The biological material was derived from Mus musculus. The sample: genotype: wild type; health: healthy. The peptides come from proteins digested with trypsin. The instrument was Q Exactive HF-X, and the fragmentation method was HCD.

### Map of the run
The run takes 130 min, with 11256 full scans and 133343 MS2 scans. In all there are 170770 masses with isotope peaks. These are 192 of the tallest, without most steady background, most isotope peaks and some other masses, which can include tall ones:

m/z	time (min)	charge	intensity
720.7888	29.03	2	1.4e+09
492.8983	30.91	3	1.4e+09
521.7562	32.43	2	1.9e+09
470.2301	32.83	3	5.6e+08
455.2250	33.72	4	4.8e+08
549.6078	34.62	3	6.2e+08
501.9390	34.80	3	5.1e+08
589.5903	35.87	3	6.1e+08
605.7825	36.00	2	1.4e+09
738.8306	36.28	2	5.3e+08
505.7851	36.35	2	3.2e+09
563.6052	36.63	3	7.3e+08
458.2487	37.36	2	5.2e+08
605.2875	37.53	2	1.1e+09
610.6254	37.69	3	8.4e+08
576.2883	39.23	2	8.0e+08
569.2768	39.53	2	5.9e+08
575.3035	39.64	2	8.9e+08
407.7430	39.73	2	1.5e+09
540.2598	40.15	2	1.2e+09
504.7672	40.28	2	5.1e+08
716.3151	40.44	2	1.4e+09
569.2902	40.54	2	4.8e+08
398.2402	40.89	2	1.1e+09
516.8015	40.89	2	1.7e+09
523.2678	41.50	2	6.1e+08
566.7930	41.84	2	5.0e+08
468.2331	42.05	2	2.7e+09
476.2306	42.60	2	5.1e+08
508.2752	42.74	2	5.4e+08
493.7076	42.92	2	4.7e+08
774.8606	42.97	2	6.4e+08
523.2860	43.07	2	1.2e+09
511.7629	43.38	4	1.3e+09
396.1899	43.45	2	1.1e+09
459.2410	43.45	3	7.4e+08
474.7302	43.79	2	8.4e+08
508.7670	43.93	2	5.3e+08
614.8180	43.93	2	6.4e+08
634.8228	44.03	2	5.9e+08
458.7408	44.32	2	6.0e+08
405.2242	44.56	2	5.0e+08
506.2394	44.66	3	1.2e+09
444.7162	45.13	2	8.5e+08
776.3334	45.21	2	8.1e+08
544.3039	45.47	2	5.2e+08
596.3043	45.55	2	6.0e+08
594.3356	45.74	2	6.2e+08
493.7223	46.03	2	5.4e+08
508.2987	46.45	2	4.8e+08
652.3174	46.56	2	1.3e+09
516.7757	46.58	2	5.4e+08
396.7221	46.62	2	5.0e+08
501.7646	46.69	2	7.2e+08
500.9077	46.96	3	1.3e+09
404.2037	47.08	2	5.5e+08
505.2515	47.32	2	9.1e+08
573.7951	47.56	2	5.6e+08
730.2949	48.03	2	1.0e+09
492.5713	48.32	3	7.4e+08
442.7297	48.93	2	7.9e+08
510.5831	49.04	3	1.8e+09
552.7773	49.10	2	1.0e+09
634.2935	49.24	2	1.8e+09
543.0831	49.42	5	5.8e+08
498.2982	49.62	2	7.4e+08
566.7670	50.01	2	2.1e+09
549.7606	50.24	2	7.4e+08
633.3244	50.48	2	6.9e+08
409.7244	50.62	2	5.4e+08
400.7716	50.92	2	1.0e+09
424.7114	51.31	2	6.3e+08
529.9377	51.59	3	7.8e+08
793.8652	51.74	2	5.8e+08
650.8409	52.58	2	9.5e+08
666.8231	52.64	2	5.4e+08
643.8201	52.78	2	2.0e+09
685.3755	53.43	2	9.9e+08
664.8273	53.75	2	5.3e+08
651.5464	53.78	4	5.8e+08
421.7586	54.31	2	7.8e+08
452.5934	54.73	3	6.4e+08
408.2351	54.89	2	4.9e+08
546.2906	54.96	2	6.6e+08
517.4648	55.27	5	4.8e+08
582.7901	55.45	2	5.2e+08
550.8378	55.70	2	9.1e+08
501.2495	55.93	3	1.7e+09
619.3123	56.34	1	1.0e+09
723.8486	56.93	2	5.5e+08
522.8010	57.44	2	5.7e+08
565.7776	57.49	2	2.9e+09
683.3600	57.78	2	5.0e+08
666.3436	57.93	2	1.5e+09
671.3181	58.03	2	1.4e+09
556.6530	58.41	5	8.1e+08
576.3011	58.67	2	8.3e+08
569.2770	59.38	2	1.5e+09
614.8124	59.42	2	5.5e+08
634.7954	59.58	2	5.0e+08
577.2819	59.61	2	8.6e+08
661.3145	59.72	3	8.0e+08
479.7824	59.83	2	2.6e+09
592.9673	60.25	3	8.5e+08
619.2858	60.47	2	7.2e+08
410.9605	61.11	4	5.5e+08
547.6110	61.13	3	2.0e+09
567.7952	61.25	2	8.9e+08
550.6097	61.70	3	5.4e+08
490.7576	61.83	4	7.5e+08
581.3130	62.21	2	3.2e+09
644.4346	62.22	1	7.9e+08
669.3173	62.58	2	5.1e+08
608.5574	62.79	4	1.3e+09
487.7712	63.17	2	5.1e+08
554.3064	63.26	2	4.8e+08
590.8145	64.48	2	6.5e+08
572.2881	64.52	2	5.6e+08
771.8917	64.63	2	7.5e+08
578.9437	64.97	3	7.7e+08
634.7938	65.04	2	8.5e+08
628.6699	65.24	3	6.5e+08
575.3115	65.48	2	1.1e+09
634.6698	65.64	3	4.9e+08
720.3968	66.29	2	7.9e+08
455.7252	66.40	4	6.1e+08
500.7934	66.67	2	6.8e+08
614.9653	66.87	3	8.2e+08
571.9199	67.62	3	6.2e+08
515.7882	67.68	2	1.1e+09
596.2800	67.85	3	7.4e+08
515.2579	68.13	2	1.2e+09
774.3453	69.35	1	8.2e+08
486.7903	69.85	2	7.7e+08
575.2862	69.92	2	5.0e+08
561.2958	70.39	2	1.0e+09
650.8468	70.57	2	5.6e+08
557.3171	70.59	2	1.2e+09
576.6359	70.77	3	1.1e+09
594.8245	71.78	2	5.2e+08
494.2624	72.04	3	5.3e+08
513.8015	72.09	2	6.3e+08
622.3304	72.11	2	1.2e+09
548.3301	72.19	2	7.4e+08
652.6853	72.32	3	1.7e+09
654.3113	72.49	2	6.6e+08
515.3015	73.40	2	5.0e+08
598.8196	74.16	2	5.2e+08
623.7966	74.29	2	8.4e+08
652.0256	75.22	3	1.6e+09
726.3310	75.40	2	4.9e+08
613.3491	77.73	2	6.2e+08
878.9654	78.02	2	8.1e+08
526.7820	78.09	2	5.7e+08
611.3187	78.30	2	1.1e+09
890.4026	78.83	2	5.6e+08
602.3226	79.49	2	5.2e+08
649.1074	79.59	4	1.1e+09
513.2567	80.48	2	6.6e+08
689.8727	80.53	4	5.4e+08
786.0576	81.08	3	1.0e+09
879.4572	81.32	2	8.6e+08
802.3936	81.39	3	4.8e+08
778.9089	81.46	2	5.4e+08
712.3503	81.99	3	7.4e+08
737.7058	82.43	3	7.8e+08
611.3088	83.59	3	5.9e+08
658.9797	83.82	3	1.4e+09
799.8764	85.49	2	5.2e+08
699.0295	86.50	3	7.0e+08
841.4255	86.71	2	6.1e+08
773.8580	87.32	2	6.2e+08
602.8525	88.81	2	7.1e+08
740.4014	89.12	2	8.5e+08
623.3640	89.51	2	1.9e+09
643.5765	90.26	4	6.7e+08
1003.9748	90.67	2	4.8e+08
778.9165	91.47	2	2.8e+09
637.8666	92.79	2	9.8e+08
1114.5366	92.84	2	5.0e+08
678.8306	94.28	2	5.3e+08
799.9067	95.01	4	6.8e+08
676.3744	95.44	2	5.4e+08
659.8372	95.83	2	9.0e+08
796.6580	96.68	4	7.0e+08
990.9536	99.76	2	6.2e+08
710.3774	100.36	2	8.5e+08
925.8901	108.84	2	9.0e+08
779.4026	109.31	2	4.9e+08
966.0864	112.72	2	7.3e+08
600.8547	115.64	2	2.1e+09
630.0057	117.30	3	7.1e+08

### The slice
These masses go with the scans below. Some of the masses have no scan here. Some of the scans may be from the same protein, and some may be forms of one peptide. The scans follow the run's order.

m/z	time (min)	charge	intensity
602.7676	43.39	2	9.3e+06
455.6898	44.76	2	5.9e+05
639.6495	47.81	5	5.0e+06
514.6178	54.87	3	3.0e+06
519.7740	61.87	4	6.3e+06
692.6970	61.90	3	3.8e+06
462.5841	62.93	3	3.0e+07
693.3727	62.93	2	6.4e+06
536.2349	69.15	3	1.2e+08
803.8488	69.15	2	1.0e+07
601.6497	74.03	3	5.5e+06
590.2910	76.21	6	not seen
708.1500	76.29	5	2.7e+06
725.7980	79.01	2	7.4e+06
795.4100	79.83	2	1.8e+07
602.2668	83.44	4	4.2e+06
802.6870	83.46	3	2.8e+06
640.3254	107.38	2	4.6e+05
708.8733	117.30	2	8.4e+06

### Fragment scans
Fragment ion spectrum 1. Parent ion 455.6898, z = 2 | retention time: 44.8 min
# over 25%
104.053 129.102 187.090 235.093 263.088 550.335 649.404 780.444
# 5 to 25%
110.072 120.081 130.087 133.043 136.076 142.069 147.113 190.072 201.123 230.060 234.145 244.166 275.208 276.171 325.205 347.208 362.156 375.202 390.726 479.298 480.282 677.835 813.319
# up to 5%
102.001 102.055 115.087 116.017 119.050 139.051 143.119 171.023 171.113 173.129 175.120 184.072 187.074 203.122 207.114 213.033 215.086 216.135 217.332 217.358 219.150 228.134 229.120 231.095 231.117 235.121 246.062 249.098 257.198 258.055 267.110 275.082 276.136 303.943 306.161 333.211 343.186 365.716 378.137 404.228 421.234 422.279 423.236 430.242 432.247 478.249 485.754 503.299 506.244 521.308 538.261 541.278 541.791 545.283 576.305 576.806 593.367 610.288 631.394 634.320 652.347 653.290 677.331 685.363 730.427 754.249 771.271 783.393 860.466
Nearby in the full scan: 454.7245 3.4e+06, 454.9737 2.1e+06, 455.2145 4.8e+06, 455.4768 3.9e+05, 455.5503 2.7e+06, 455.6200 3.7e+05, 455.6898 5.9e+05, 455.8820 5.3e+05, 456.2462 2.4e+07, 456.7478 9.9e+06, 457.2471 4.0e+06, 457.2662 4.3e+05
Assigned peaks:
y1: 175.120
y2: 276.171
y3: 423.236
y4: 538.261
y5: 653.290
y6: 813.319
Imm-F: 120.081
Imm-C(cam): 133.043
Proposed sequence: PC[Carbamidomethyl]DDFTR (more likely than not, 80%)
Source protein: Progranulin (Grn, P28798), if the peptide is right

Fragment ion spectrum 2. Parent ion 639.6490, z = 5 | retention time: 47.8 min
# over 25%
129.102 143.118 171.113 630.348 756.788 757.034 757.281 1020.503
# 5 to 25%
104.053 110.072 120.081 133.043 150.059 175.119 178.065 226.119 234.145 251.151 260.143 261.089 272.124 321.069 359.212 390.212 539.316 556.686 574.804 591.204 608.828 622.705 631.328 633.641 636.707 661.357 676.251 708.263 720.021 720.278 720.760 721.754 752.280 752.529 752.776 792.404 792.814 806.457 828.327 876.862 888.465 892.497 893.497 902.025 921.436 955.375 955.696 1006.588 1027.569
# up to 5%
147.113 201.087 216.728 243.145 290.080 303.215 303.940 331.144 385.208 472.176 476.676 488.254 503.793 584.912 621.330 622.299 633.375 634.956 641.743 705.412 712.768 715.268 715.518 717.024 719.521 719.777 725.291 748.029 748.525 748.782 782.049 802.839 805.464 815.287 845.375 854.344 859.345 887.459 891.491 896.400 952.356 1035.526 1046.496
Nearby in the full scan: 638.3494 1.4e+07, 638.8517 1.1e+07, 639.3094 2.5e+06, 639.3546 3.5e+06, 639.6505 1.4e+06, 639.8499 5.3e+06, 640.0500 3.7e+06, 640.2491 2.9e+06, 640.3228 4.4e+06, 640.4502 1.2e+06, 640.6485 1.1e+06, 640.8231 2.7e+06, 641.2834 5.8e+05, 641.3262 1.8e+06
Assigned peaks:
y1: 150.059
y6: 725.291
y7: 854.344
y8: 955.375
y13^2: 792.814
y14^2: 828.327
y15^2: 876.862
y15^3: 584.912
y22^3: 902.025
b2: 171.113
b3: 331.144
b10^2: 641.743
b11^2: 721.754
y2-H2O: 261.089
y6-NH3: 708.263
a2: 143.118
int(PAG): 226.119
Imm-M: 104.053
Imm-H: 110.072
Imm-F: 120.081
Imm-C(cam): 133.043
Proposed sequence: AVC[Carbamidomethyl]C[Carbamidomethyl]EDHIHC[Carbamidomethyl]C[Carbamidomethyl]PAGFQC[Carbamidomethyl]HTEKGTC[Carbamidomethyl]EM (highly likely, 90%)
Source protein: Progranulin (Grn, P28798)

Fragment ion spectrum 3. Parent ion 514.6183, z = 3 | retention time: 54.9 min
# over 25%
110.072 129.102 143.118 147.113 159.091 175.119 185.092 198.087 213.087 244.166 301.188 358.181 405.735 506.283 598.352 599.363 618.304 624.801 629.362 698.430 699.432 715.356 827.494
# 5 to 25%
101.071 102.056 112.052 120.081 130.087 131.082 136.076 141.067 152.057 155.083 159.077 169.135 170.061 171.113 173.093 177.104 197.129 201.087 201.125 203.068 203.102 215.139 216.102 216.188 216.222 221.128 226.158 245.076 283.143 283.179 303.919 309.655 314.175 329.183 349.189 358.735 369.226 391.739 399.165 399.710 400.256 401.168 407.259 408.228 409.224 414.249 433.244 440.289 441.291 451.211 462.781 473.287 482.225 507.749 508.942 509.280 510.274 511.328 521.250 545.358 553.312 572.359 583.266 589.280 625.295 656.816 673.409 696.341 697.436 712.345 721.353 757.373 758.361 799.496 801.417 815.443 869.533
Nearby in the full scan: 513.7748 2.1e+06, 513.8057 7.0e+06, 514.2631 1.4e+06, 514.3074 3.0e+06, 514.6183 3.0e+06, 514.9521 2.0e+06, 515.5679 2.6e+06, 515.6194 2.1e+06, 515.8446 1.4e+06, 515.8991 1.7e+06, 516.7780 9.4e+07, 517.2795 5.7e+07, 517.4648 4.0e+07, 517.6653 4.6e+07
Assigned peaks:
y1: 175.119
y5: 521.250
y6: 618.304
y6^2: 309.655
y7: 715.356
y7^2: 358.181
b4: 545.358
b6: 699.432
b7: 827.494
b7^2: 414.249
b8^2: 462.781
b7-NH3^2: 405.735
a7: 799.496
precursor-NH3^3: 508.942
int(PGQ): 283.143
Imm-Q: 101.071
Imm-F: 120.081
precursor-NH3^3 isotope: 509.280
Proposed sequence: RFKLPGQPPASMGR (highly likely, 90%)
Source protein: Rab GDP dissociation inhibitor beta (Gdi2, Q61598)
Probable co-eluting peptide: GTGIVSAPVPK/2 at m/z 513.30, with y1 147.113, b2 159.077, y2 244.166, b4 329.183, y4 440.289, y5 511.328, y6 598.352

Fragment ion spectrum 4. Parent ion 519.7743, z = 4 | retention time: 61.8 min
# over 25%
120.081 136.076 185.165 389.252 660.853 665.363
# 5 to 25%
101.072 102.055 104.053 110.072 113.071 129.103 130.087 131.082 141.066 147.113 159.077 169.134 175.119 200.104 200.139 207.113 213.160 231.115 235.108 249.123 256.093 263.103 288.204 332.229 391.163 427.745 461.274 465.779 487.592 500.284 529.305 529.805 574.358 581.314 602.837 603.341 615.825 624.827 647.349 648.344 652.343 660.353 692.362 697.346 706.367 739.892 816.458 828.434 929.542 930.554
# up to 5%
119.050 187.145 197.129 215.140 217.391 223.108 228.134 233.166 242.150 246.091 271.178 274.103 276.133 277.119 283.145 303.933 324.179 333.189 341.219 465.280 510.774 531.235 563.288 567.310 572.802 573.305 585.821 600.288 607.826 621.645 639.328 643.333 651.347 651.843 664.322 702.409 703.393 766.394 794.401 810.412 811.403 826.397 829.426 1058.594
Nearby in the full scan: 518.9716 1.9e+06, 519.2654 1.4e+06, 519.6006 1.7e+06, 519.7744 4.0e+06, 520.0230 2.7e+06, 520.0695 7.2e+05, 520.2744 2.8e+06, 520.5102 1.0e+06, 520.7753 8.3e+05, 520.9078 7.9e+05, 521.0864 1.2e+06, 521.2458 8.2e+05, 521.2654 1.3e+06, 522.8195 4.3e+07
Assigned peaks:
y1: 175.119
y2: 288.204
y3: 389.252
y5: 665.363
y5^2: 333.189
y6: 828.434
b2: 213.160
b3: 341.219
b10^2: 581.314
b11^2: 624.827
b12^2: 706.367
b14^3: 563.288
y2-NH3: 271.178
y4-H2O: 500.284
y5-H2O: 647.349
y5-NH3: 648.344
y5-H2O^2: 324.179
y6-H2O: 810.412
y6-NH3: 811.403
b10-NH3^2: 572.802
b11-H2O^2: 615.825
a2: 185.165
int(AS-CO): 131.082
int(AS-H2O): 141.066
int(AS): 159.077
int(PV-CO): 169.134
int(TL-CO): 187.145
int(PV): 197.129
int(QA): 200.104
int(VQ-CO): 200.139
int(TL): 215.140
int(VQ): 228.134
int(LQ): 242.150
int(FE-CO): 249.123
int(FE): 277.119
Imm-Q: 101.072
Imm-E: 102.055
Imm-H: 110.072
Imm-F: 120.081
Imm-Y: 136.076
b10-NH3^2 isotope: 573.305
Proposed sequence: VLQC[Carbamidomethyl]HKPVQASYFETLR (almost certain, 99%)
Source protein: Small ribosomal subunit protein eS10 (Gm49804, A0A3B2W864)

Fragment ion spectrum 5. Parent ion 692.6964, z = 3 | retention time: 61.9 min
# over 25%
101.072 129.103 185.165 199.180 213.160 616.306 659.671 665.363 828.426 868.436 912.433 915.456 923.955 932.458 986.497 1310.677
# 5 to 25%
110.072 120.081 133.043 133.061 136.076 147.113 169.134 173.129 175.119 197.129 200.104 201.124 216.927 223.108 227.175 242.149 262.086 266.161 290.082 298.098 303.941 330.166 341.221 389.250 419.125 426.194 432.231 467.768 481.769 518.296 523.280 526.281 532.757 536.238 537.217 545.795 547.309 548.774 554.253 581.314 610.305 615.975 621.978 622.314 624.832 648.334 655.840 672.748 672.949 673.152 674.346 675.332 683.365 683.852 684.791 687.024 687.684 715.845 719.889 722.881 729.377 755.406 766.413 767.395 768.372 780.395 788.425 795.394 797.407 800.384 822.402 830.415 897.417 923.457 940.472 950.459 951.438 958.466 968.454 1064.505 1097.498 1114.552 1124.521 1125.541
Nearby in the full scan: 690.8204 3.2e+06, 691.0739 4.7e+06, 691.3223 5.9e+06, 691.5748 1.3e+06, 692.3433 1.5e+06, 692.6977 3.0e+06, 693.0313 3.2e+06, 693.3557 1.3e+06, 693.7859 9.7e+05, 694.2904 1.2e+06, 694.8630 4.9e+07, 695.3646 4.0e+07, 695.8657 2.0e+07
The same neutral mass as scan 4, in a different charge state and at about the same time. Shared peaks include scan 4's b2, b3, b10^2, b11^2, y1, y3, y5 and y6.
Assigned peaks:
y1: 175.119
y3: 389.250
y4: 518.296
y5: 665.363
y6: 828.426
y7: 915.456
y8: 986.497
y9: 1114.552
y11: 1310.677
y11^2: 655.840
y12^2: 719.889
y13^2: 788.425
y14^2: 868.436
y15^2: 932.458
y15^3: 621.978
y16^3: 659.671
b2: 213.160
b3: 341.221
b6: 766.413
b7^2: 432.231
b8^2: 481.769
b9^2: 545.795
b10^2: 581.314
b11^2: 624.832
y5-NH3: 648.334
y9-H2O^2: 548.774
y15-H2O^2: 923.457
y15-NH3^2: 923.955
a2: 185.165
precursor-NH3^3: 687.024
int(PV-CO): 169.134
int(PV): 197.129
int(QA): 200.104
int(LQ): 242.149
int(HK): 266.161
int(C[Carbamidomethyl]H): 298.098
int(C[Carbamidomethyl]HK): 426.194
int(QC[Carbamidomethyl]HK): 554.253
Imm-Q: 101.072
Imm-H: 110.072
Imm-F: 120.081
Imm-C(cam): 133.043
Imm-Y: 136.076
y15^3 isotope: 622.314
Proposed sequence: VLQC[Carbamidomethyl]HKPVQASYFETLR (almost certain, 99%)
Source protein: Small ribosomal subunit protein eS10 (Gm49804, A0A3B2W864)

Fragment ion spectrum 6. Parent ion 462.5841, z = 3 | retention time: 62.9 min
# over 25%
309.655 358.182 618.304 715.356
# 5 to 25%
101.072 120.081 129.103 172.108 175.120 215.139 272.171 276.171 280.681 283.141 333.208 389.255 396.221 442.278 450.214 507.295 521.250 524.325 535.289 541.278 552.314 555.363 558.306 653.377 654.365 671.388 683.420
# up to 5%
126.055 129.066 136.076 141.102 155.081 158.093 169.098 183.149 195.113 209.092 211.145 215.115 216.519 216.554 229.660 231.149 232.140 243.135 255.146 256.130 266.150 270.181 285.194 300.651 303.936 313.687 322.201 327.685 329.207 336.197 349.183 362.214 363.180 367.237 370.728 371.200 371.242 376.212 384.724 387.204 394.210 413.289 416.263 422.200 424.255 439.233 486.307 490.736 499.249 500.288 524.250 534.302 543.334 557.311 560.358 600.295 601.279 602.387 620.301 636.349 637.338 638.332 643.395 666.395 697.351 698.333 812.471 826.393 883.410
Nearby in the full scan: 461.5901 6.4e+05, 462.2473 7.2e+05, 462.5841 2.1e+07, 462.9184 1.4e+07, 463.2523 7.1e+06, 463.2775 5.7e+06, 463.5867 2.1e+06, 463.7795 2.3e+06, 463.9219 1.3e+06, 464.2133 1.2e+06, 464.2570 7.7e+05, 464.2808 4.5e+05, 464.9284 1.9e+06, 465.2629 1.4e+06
Relative to scan 3, this peptide measures about 156.10 Da lighter. The peaks in common include that scan's y1, y5, y6, y6^2, y7 and y7^2. Shifted by that mass, divided by the ion's charge: that scan's b4 to 389.255 (b3 here), b6 to 543.334 (b5 here), b7 to 671.388 (b6 here), b7^2 to 336.197 (b6^2 here), b8^2 to 384.724 (b7^2 here).
Assigned peaks:
y1: 175.120
y2: 232.140
y3: 363.180
y4: 450.214
y5: 521.250
y6: 618.304
y6^2: 309.655
y7: 715.356
y7^2: 358.182
y10^2: 499.249
b2: 276.171
b3: 389.255
b4: 486.307
b5: 543.334
b5^2: 272.171
b6: 671.388
b6^2: 336.197
b7^2: 384.724
y1-NH3: 158.093
y2-NH3: 215.115
y6-H2O: 600.295
y6-NH3: 601.279
y6-H2O^2: 300.651
y7-H2O: 697.351
y7-NH3: 698.333
y8-NH3: 826.393
y9-NH3: 883.410
y10-NH3^2: 490.736
b3-H2O: 371.242
b6-H2O: 653.377
b6-NH3: 654.365
b6-NH3^2: 327.685
b7-NH3^2: 376.212
a6: 643.395
int(PA-CO): 141.102
int(PG): 155.081
int(PA): 169.098
int(LP-CO): 183.149
int(PP): 195.113
int(LP): 211.145
int(PAS): 256.130
int(PPA): 266.150
int(PGQ): 283.141
int(QPPA): 394.210
int(LPGQ): 396.221
Imm-Q: 101.072
Imm-F: 120.081
Proposed sequence: FKLPGQPPASMGR (almost certain, 99%)
Source protein: Rab GDP dissociation inhibitor beta (Gdi2, Q61598)

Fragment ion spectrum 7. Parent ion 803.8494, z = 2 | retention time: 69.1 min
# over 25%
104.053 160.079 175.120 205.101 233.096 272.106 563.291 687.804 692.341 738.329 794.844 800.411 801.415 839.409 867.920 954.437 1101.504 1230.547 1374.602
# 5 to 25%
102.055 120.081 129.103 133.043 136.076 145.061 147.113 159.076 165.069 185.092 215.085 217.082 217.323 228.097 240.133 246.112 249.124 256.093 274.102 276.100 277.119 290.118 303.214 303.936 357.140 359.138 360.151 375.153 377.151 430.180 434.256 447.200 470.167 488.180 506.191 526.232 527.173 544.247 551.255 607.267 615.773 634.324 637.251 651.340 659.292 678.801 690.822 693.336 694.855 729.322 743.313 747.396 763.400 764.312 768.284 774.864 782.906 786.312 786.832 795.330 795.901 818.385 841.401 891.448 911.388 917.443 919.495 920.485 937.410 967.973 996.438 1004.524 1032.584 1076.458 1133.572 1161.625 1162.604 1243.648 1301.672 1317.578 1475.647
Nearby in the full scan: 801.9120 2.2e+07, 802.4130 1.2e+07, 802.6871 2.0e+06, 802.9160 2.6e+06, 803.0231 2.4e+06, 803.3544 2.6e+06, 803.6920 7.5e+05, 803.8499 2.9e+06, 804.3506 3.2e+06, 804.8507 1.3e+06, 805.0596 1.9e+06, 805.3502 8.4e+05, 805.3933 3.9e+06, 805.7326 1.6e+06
Assigned peaks:
y1: 175.120
y2: 303.214
y3: 434.256
y5: 692.341
y6: 839.409
y7: 954.437
y8: 1101.504
y8^2: 551.255
y9: 1230.547
y9^2: 615.773
y10: 1317.578
y10^2: 659.292
y11: 1374.602
y11^2: 687.804
y12: 1475.647
y12^2: 738.329
b2: 233.096
b3: 290.118
b4: 377.151
b5: 506.191
b7: 768.284
y7-NH3: 937.410
y9-NH3^2: 607.267
y11-H2O^2: 678.801
y12-H2O^2: 729.322
b2-H2O: 215.085
b3-H2O: 272.106
b4-H2O: 359.138
b5-H2O: 488.180
a2: 205.101
precursor-H2O^2: 794.844
precursor-NH3^2: 795.330
int(GS): 145.061
int(TG): 159.076
int(SE): 217.082
int(EF-CO): 249.124
int(GSE-H2O): 256.093
int(GSE): 274.102
int(EF): 277.119
int(TGSE): 375.153
Imm-E: 102.055
Imm-M: 104.053
Imm-F: 120.081
Proposed sequence: MTGSEFDFEEMKR (almost certain, 99%)
Source protein: Rab GDP dissociation inhibitor beta (Gdi2, Q61598)

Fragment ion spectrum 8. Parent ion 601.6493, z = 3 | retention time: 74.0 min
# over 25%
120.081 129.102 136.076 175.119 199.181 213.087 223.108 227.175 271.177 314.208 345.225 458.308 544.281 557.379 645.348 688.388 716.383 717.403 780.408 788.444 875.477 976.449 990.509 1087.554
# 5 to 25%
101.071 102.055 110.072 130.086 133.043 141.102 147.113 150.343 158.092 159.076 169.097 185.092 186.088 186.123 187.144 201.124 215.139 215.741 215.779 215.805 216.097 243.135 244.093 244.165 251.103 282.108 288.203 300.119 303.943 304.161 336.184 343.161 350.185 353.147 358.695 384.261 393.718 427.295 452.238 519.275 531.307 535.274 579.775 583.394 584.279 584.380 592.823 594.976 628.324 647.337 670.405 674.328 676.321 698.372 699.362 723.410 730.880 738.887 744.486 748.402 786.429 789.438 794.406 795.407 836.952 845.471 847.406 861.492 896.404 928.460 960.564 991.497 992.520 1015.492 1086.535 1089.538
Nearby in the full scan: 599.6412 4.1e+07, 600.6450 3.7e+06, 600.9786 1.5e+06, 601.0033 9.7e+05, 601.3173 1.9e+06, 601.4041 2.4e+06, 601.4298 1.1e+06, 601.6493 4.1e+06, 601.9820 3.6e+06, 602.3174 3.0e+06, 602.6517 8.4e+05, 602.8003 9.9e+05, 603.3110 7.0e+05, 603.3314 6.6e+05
Assigned peaks:
y1: 175.119
y2: 288.203
y3: 345.225
y4: 458.308
y5: 557.379
y6: 717.403
y7: 788.444
y8: 875.477
y9: 990.509
y10: 1087.554
y10^2: 544.281
y15^2: 795.407
b5: 531.307
b6: 645.348
b7: 716.383
b7^2: 358.695
b9: 928.460
b10: 1015.492
b11: 1086.535
y1-NH3: 158.092
y2-NH3: 271.177
y10-H2O^2: 535.274
b6-NH3: 628.324
b7-H2O: 698.372
b7-NH3: 699.362
b7-NH3^2: 350.185
a7: 688.388
int(AP-CO): 141.102
int(SA): 159.076
int(AP): 169.097
int(PD-CO): 185.092
int(AN): 186.088
int(PD): 213.087
int(PDS-H2O): 282.108
int(PDS): 300.119
Imm-F: 120.081
Imm-C(cam): 133.043
Proposed sequence: GRVFANAPDSAC[Carbamidomethyl]VIGLR (almost certain, 99%)
Source protein: ATP-dependent 6-phosphofructokinase, liver type (Pfkl, P12382)

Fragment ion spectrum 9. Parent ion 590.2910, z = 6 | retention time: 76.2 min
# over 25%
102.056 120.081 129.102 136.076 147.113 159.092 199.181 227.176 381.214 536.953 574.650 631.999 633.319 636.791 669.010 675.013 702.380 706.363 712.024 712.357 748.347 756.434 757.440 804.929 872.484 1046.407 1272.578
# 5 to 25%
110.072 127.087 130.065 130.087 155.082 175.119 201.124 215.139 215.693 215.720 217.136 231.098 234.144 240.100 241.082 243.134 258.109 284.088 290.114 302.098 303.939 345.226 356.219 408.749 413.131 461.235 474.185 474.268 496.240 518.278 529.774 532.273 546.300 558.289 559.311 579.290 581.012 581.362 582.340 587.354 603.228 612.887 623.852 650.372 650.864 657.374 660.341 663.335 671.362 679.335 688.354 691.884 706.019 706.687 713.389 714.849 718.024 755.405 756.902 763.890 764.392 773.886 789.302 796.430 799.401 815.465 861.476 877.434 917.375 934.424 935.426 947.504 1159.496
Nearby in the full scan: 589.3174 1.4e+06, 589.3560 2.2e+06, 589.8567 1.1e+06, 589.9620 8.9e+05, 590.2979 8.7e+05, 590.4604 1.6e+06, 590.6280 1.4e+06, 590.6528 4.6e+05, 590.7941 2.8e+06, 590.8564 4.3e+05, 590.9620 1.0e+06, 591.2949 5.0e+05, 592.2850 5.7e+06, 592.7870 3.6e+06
Assigned peaks:
y1: 147.113
y2: 234.144
y3: 381.214
y4: 496.240
y10^2: 559.311
y12^2: 691.884
y14^2: 804.929
y14^3: 536.953
y15^2: 861.476
y15^3: 574.650
y17^2: 947.504
y17^3: 631.999
y18^3: 675.013
y19^3: 718.024
b2: 227.176
b3: 356.219
b6: 799.401
b10: 1272.578
b10^2: 636.791
y1-H2O: 129.102
y1-NH3: 130.087
a2: 199.181
int(LE-CO): 215.139
int(EQ-H2O): 240.100
int(LE): 243.134
int(EQ): 258.109
int(EGD-H2O): 284.088
int(EGD): 302.098
int(KDDD): 474.185
Imm-E: 102.056
Imm-H: 110.072
Imm-F: 120.081
Imm-W: 159.092
Proposed sequence: LLEQWEKDDDIEEGDLPEHKRPSAPIDFSK (almost certain, 99%)
Source protein: LRP chaperone MESD (Mesd, Q9ERE7)

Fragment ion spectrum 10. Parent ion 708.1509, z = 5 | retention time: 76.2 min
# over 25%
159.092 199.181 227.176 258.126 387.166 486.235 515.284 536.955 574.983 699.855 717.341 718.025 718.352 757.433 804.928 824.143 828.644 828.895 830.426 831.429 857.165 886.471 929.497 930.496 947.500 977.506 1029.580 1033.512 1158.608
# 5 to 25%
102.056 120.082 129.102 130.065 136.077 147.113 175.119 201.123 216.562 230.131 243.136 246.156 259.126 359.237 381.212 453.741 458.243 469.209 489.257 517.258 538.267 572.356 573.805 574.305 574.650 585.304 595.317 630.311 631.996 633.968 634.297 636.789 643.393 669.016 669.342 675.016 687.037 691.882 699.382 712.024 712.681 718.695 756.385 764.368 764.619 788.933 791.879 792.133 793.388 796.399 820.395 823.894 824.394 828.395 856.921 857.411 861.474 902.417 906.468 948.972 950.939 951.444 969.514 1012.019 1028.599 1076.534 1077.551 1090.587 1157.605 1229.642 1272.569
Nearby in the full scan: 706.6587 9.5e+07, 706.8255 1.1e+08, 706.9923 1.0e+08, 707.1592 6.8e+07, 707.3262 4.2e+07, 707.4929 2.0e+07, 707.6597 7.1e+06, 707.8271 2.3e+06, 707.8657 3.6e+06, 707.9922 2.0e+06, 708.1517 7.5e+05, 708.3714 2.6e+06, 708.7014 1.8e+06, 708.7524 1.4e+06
The same neutral mass as scan 9, at another charge and at about the same time. Shared peaks include scan 9's y14^2, y14^3, y15^2, y15^3, y17^2, y17^3, y18^3 and y19^3.
Assigned peaks:
y1: 147.113
y3: 381.212
y12^2: 691.882
y14^2: 804.928
y14^3: 536.955
y15^2: 861.474
y15^3: 574.650
y17^2: 947.500
y17^3: 631.996
y18^2: 1012.019
y18^3: 675.016
y19^2: 1076.534
y19^3: 718.025
b2: 227.176
b10: 1272.569
b10^2: 636.789
y1-H2O: 129.102
a2: 199.181
Imm-E: 102.056
Imm-F: 120.082
Imm-W: 159.092
y15^3 isotope: 574.983
Proposed sequence: LLEQWEKDDDIEEGDLPEHKRPSAPIDFSK (highly likely, 90%)
Source protein: LRP chaperone MESD (Mesd, Q9ERE7)

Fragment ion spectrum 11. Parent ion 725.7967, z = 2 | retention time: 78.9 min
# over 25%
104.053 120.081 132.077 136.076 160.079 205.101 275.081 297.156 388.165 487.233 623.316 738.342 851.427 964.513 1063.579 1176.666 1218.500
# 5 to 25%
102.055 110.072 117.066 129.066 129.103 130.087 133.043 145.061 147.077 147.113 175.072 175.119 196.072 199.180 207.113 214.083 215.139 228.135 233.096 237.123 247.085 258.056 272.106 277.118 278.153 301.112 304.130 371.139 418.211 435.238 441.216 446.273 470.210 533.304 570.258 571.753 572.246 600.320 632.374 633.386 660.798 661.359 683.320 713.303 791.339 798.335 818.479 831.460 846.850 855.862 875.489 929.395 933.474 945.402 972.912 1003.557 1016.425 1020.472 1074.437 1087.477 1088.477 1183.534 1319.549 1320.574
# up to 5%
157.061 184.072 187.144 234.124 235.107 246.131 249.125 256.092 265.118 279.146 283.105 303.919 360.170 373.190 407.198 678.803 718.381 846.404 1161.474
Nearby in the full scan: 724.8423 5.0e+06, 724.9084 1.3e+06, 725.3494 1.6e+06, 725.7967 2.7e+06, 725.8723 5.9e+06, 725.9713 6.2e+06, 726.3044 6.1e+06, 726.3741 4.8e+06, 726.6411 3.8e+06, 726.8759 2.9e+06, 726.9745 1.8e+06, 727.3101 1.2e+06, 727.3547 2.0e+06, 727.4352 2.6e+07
Against scan 7, this peptide measures about 156.11 Da lighter. The peaks in common include scan 7's b2. Shifted by that mass: scan 7's y2 to 147.113 (y1 here), y3 to 278.153 (y2 here), y7 to 798.335 (y6 here), y8 to 945.402 (y7 here), y9 to 1074.437 (y8 here).
Assigned peaks:
y1: 147.113
y2: 278.153
y3: 407.198
y6: 798.335
y7: 945.402
y8: 1074.437
y9: 1161.474
y10: 1218.500
y11: 1319.549
b2: 233.096
y1-H2O: 129.103
y1-NH3: 130.087
b3-H2O: 272.106
a2: 205.101
Imm-E: 102.055
Imm-M: 104.053
Imm-F: 120.081
Proposed sequence: MTGSEFDFEEMK (almost certain, 99%)
Source protein: Rab GDP dissociation inhibitor beta (Gdi2, Q61598)
Probable co-eluting peptide: GSSSFEC[Carbamidomethyl]THYSSYLEYMK/3 at m/z 725.97, with b2 145.061, y3 441.216, y4 570.258, y6 846.404, y8 1020.472, y9 1183.534

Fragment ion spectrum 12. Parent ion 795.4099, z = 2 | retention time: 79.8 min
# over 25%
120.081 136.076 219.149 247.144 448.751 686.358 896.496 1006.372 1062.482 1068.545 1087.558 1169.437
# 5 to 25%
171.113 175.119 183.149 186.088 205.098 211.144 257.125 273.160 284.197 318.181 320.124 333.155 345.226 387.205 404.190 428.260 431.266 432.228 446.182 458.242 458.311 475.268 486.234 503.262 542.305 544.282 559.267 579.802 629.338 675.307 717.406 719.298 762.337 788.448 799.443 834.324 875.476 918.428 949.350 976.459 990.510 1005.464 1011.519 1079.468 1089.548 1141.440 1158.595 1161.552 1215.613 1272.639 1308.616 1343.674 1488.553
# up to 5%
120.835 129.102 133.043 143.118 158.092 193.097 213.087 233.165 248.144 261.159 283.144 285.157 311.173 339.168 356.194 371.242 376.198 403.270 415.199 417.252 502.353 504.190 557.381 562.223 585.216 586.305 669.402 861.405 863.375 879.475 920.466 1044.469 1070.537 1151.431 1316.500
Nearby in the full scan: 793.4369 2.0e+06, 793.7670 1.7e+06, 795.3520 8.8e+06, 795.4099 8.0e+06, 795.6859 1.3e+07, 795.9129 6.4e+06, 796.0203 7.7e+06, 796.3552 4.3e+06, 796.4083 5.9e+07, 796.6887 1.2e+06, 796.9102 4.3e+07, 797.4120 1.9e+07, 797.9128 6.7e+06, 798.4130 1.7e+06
Relative to scan 8, the neutral mass is about 213.12 Da lighter. Recurring here: that scan's y4, y5, y6, y7, y8, y9, y10 and y10^2. Shifted by that mass: scan 8's b5 to 318.181 (b3 here), b6 to 432.228 (b4 here), b7 to 503.262 (b5 here).
Assigned peaks:
y1: 175.119
y3: 345.226
y4: 458.311
y5: 557.381
y6: 717.406
y7: 788.448
y8: 875.476
y9: 990.510
y10: 1087.558
y10^2: 544.282
y11: 1158.595
y11^2: 579.802
y12: 1272.639
y13: 1343.674
b2: 247.144
b3: 318.181
b4: 432.228
b5: 503.262
y1-NH3: 158.092
y10-NH3: 1070.537
b4-NH3: 415.199
b5-NH3: 486.234
a2: 219.149
a5: 475.268
int(ANA): 257.125
int(IGL): 284.197
int(FAN): 333.155
int(FANA): 404.190
Imm-F: 120.081
Imm-C(cam): 133.043
Proposed sequence: VFANAPDSAC[Carbamidomethyl]VIGLR (almost certain, 99%)
Source protein: ATP-dependent 6-phosphofructokinase, liver type (Pfkl, P12382)
Probable co-eluting peptide: RC[Carbamidomethyl]ELC[Carbamidomethyl]DDGYFGDPLGSNGPVR/3 at m/z 795.35, with y3 371.242, y4 428.260, b3 446.182, y5 542.305, b4 559.267, y6 629.338, y7 686.358, b5 719.298, y8 799.443, b6 834.324, y9 896.496, b7 949.350, b8 1006.372, y10 1011.519, y11 1068.545, b9 1169.437, y12 1215.613, b10 1316.500, b12 1488.553

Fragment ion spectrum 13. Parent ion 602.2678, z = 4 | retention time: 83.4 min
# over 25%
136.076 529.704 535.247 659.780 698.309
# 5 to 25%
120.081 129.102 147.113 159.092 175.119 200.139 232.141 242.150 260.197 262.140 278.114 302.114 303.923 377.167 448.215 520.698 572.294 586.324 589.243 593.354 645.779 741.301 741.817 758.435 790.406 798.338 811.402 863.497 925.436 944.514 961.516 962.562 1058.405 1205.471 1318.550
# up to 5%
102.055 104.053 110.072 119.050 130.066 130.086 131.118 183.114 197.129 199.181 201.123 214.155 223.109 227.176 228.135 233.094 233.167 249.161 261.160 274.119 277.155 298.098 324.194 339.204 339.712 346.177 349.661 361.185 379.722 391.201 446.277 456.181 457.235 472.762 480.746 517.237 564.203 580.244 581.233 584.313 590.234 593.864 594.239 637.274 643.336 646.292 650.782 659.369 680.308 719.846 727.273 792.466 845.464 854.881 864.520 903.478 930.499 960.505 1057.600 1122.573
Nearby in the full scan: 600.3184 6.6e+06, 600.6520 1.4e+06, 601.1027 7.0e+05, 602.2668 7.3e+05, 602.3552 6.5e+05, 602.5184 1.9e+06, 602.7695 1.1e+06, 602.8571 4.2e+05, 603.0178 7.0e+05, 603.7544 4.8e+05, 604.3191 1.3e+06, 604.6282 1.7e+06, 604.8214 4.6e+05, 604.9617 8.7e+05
Assigned peaks:
y1: 175.119
y2: 232.141
y3: 361.185
y4: 448.215
y5: 535.247
y6: 698.309
y6^2: 349.661
y7: 811.402
y8: 925.436
b2: 298.098
b4: 564.203
b5: 727.273
b8: 1058.405
b8^2: 529.704
b9: 1205.471
b10: 1318.550
b10^2: 659.780
b11^2: 741.301
b12^2: 798.338
b13^2: 854.881
y5-H2O: 517.237
y6-H2O: 680.308
b7-H2O^2: 456.181
b8-H2O^2: 520.698
b9-H2O^2: 594.239
b10-H2O^2: 650.782
int(NL-CO): 200.139
int(NL): 228.135
int(FL-CO): 233.167
int(LY-CO): 249.161
int(FL): 261.160
int(LY): 277.155
int(YN): 278.114
int(LYN): 391.201
Imm-E: 102.055
Imm-H: 110.072
Imm-F: 120.081
Imm-Y: 136.076
Proposed sequence: C[Carbamidomethyl]HEHYTTEFLYNLYSSEGR (almost certain, 99%)
Source protein: ATP-dependent 6-phosphofructokinase, liver type (Pfkl, P12382)

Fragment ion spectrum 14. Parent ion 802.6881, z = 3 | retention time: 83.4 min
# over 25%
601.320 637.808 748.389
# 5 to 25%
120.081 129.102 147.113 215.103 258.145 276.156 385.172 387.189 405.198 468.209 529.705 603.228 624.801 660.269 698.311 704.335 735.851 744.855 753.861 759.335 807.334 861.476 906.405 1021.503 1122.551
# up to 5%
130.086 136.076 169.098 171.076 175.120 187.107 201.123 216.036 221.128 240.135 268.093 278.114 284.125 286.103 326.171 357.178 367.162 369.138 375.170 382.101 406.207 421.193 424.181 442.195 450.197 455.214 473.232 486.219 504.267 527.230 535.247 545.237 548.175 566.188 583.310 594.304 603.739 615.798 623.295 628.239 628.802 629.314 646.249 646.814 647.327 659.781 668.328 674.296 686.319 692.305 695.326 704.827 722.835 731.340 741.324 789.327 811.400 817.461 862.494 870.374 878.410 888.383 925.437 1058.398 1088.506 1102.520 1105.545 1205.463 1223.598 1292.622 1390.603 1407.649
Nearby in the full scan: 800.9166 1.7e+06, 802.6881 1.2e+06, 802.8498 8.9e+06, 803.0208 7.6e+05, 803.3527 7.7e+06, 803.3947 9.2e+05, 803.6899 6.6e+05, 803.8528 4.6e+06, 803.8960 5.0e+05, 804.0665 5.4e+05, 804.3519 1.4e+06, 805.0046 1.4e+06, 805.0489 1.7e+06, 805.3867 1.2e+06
Same neutral mass as scan 13, at another charge and at about the same time. Recurring here: that scan's b8^2, b9, b10^2, y1, y5, y6, y7 and y8.
Assigned peaks:
y1: 175.120
y5: 535.247
y6: 698.311
y7: 811.400
y7^2: 406.207
y8: 925.437
y9: 1088.506
b8: 1058.398
b8^2: 529.705
b9: 1205.463
b9^2: 603.228
b10^2: 659.781
b11^2: 741.324
b12-H2O^2: 789.327
Imm-F: 120.081
Imm-Y: 136.076
Proposed sequence: C[Carbamidomethyl]HEHYTTEFLYNLYSSEGR (highly likely, 90%)
Source protein: ATP-dependent 6-phosphofructokinase, liver type (Pfkl, P12382)

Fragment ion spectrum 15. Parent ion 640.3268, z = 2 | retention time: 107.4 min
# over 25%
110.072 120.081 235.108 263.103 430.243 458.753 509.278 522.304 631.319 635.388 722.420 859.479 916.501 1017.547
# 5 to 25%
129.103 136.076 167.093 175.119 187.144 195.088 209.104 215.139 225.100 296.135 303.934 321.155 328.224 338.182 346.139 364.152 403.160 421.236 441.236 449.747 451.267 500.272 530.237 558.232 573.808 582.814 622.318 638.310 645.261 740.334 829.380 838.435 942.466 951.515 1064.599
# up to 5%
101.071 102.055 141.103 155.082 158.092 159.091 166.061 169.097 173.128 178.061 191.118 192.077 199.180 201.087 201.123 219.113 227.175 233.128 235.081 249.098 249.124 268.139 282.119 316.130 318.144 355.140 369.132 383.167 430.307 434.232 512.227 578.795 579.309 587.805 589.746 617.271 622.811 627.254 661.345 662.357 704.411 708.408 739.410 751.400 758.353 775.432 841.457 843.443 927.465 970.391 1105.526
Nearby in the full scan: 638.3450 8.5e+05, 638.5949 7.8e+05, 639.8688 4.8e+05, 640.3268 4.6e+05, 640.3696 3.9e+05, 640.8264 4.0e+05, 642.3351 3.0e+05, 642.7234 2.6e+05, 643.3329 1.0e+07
Assigned peaks:
y1: 175.119
y2: 338.182
y3: 451.267
y4: 522.304
y5: 635.388
y6: 722.420
y7: 859.479
y7^2: 430.243
y8: 916.501
y8^2: 458.753
y9: 1017.547
y9^2: 509.278
y10^2: 582.814
b2: 263.103
b3: 364.152
b5: 558.232
b6: 645.261
b7: 758.353
b8: 829.380
b9: 942.466
b10: 1105.526
y1-NH3: 158.092
y2-NH3: 321.155
y6-H2O: 704.411
y7-H2O^2: 421.236
y8-H2O^2: 449.747
y9-H2O^2: 500.272
y10-H2O^2: 573.808
b3-H2O: 346.139
b4-H2O: 403.160
b6-H2O: 627.254
b7-H2O: 740.334
a2: 235.108
a5: 530.237
a6: 617.271
precursor-H2O^2: 631.319
int(GH-CO): 167.093
int(SL-CO): 173.128
int(GH): 195.088
int(SL): 201.123
int(HS): 225.100
int(FT): 249.124
int(GHS): 282.119
int(TGH): 296.135
int(TGHS): 383.167
Imm-H: 110.072
Imm-F: 120.081
Imm-Y: 136.076
Proposed sequence: DFTGHSLALYR (almost certain, 99%)
Source protein: Rab GDP dissociation inhibitor beta (Gdi2, Q61598)

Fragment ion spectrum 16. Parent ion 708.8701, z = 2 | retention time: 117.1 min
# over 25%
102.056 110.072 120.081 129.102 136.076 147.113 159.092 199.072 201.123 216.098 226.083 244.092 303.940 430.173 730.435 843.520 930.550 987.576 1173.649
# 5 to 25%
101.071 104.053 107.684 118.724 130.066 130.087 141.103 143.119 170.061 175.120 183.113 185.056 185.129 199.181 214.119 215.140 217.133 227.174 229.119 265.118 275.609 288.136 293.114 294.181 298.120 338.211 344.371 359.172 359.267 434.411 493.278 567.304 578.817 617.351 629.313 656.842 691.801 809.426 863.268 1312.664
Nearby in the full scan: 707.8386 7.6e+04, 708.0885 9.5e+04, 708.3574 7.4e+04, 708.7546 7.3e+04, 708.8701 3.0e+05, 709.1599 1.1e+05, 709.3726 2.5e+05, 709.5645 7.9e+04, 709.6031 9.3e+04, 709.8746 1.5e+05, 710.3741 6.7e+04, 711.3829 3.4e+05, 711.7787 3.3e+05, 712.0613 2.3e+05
Assigned peaks:
y1: 147.113
y3: 359.267
y5: 617.351
y6: 730.435
y7: 843.520
y8: 930.550
y9: 987.576
y10: 1173.649
b2: 244.092
b3: 430.173
y1-H2O: 129.102
y1-NH3: 130.087
y10-NH3^2: 578.817
b2-H2O: 226.083
a2: 216.098
int(SL-H2O): 183.113
int(LL-CO): 199.181
int(SL): 201.123
int(LL): 227.174
Imm-E: 102.056
Imm-W: 159.092
Proposed sequence: NEWGSLLEELVK (almost certain, 99%)
Source protein: ATP-dependent 6-phosphofructokinase, liver type (Pfkl, P12382)

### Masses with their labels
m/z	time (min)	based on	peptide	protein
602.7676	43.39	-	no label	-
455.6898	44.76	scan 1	PC[Carbamidomethyl]DDFTR (uncertain)	Grn, if the peptide is right
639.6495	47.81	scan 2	AVC[Carbamidomethyl]C[Carbamidomethyl]EDHIHC[Carbamidomethyl]C[Carbamidomethyl]PAGFQC[Carbamidomethyl]HTEKGTC[Carbamidomethyl]EM	Grn
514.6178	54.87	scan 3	RFKLPGQPPASMGR	Gdi2
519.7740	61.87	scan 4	VLQC[Carbamidomethyl]HKPVQASYFETLR	Small ribosomal subunit protein eS10 (A0A3B2W864)
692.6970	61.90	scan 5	VLQC[Carbamidomethyl]HKPVQASYFETLR	Small ribosomal subunit protein eS10 (A0A3B2W864)
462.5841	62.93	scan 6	FKLPGQPPASMGR	Gdi2
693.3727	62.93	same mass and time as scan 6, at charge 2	FKLPGQPPASMGR	Gdi2
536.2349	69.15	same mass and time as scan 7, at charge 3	MTGSEFDFEEMKR	Gdi2
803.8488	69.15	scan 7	MTGSEFDFEEMKR	Gdi2
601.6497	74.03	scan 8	GRVFANAPDSAC[Carbamidomethyl]VIGLR	Pfkl
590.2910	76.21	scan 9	LLEQWEKDDDIEEGDLPEHKRPSAPIDFSK	Mesd
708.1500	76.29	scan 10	LLEQWEKDDDIEEGDLPEHKRPSAPIDFSK	Mesd
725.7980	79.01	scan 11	MTGSEFDFEEMK	Gdi2
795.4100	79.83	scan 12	VFANAPDSAC[Carbamidomethyl]VIGLR	Pfkl
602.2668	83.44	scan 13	C[Carbamidomethyl]HEHYTTEFLYNLYSSEGR	Pfkl
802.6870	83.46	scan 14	C[Carbamidomethyl]HEHYTTEFLYNLYSSEGR	Pfkl
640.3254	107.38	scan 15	DFTGHSLALYR	Gdi2
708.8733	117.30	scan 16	NEWGSLLEELVK	Pfkl

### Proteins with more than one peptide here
- Scans 3, 6, 7, 11 and 15: 5 peptides of Rab GDP dissociation inhibitor beta (Gdi2, Q61598). These scans cover residues 55-68, 183-193 and 424-436 of its 445 residues.
- Scans 8, 12, 13, 14 and 16: 4 peptides of ATP-dependent 6-phosphofructokinase, liver type (Pfkl, P12382). These scans cover residues 130-141, 630-648 and 697-713 of its 780 residues.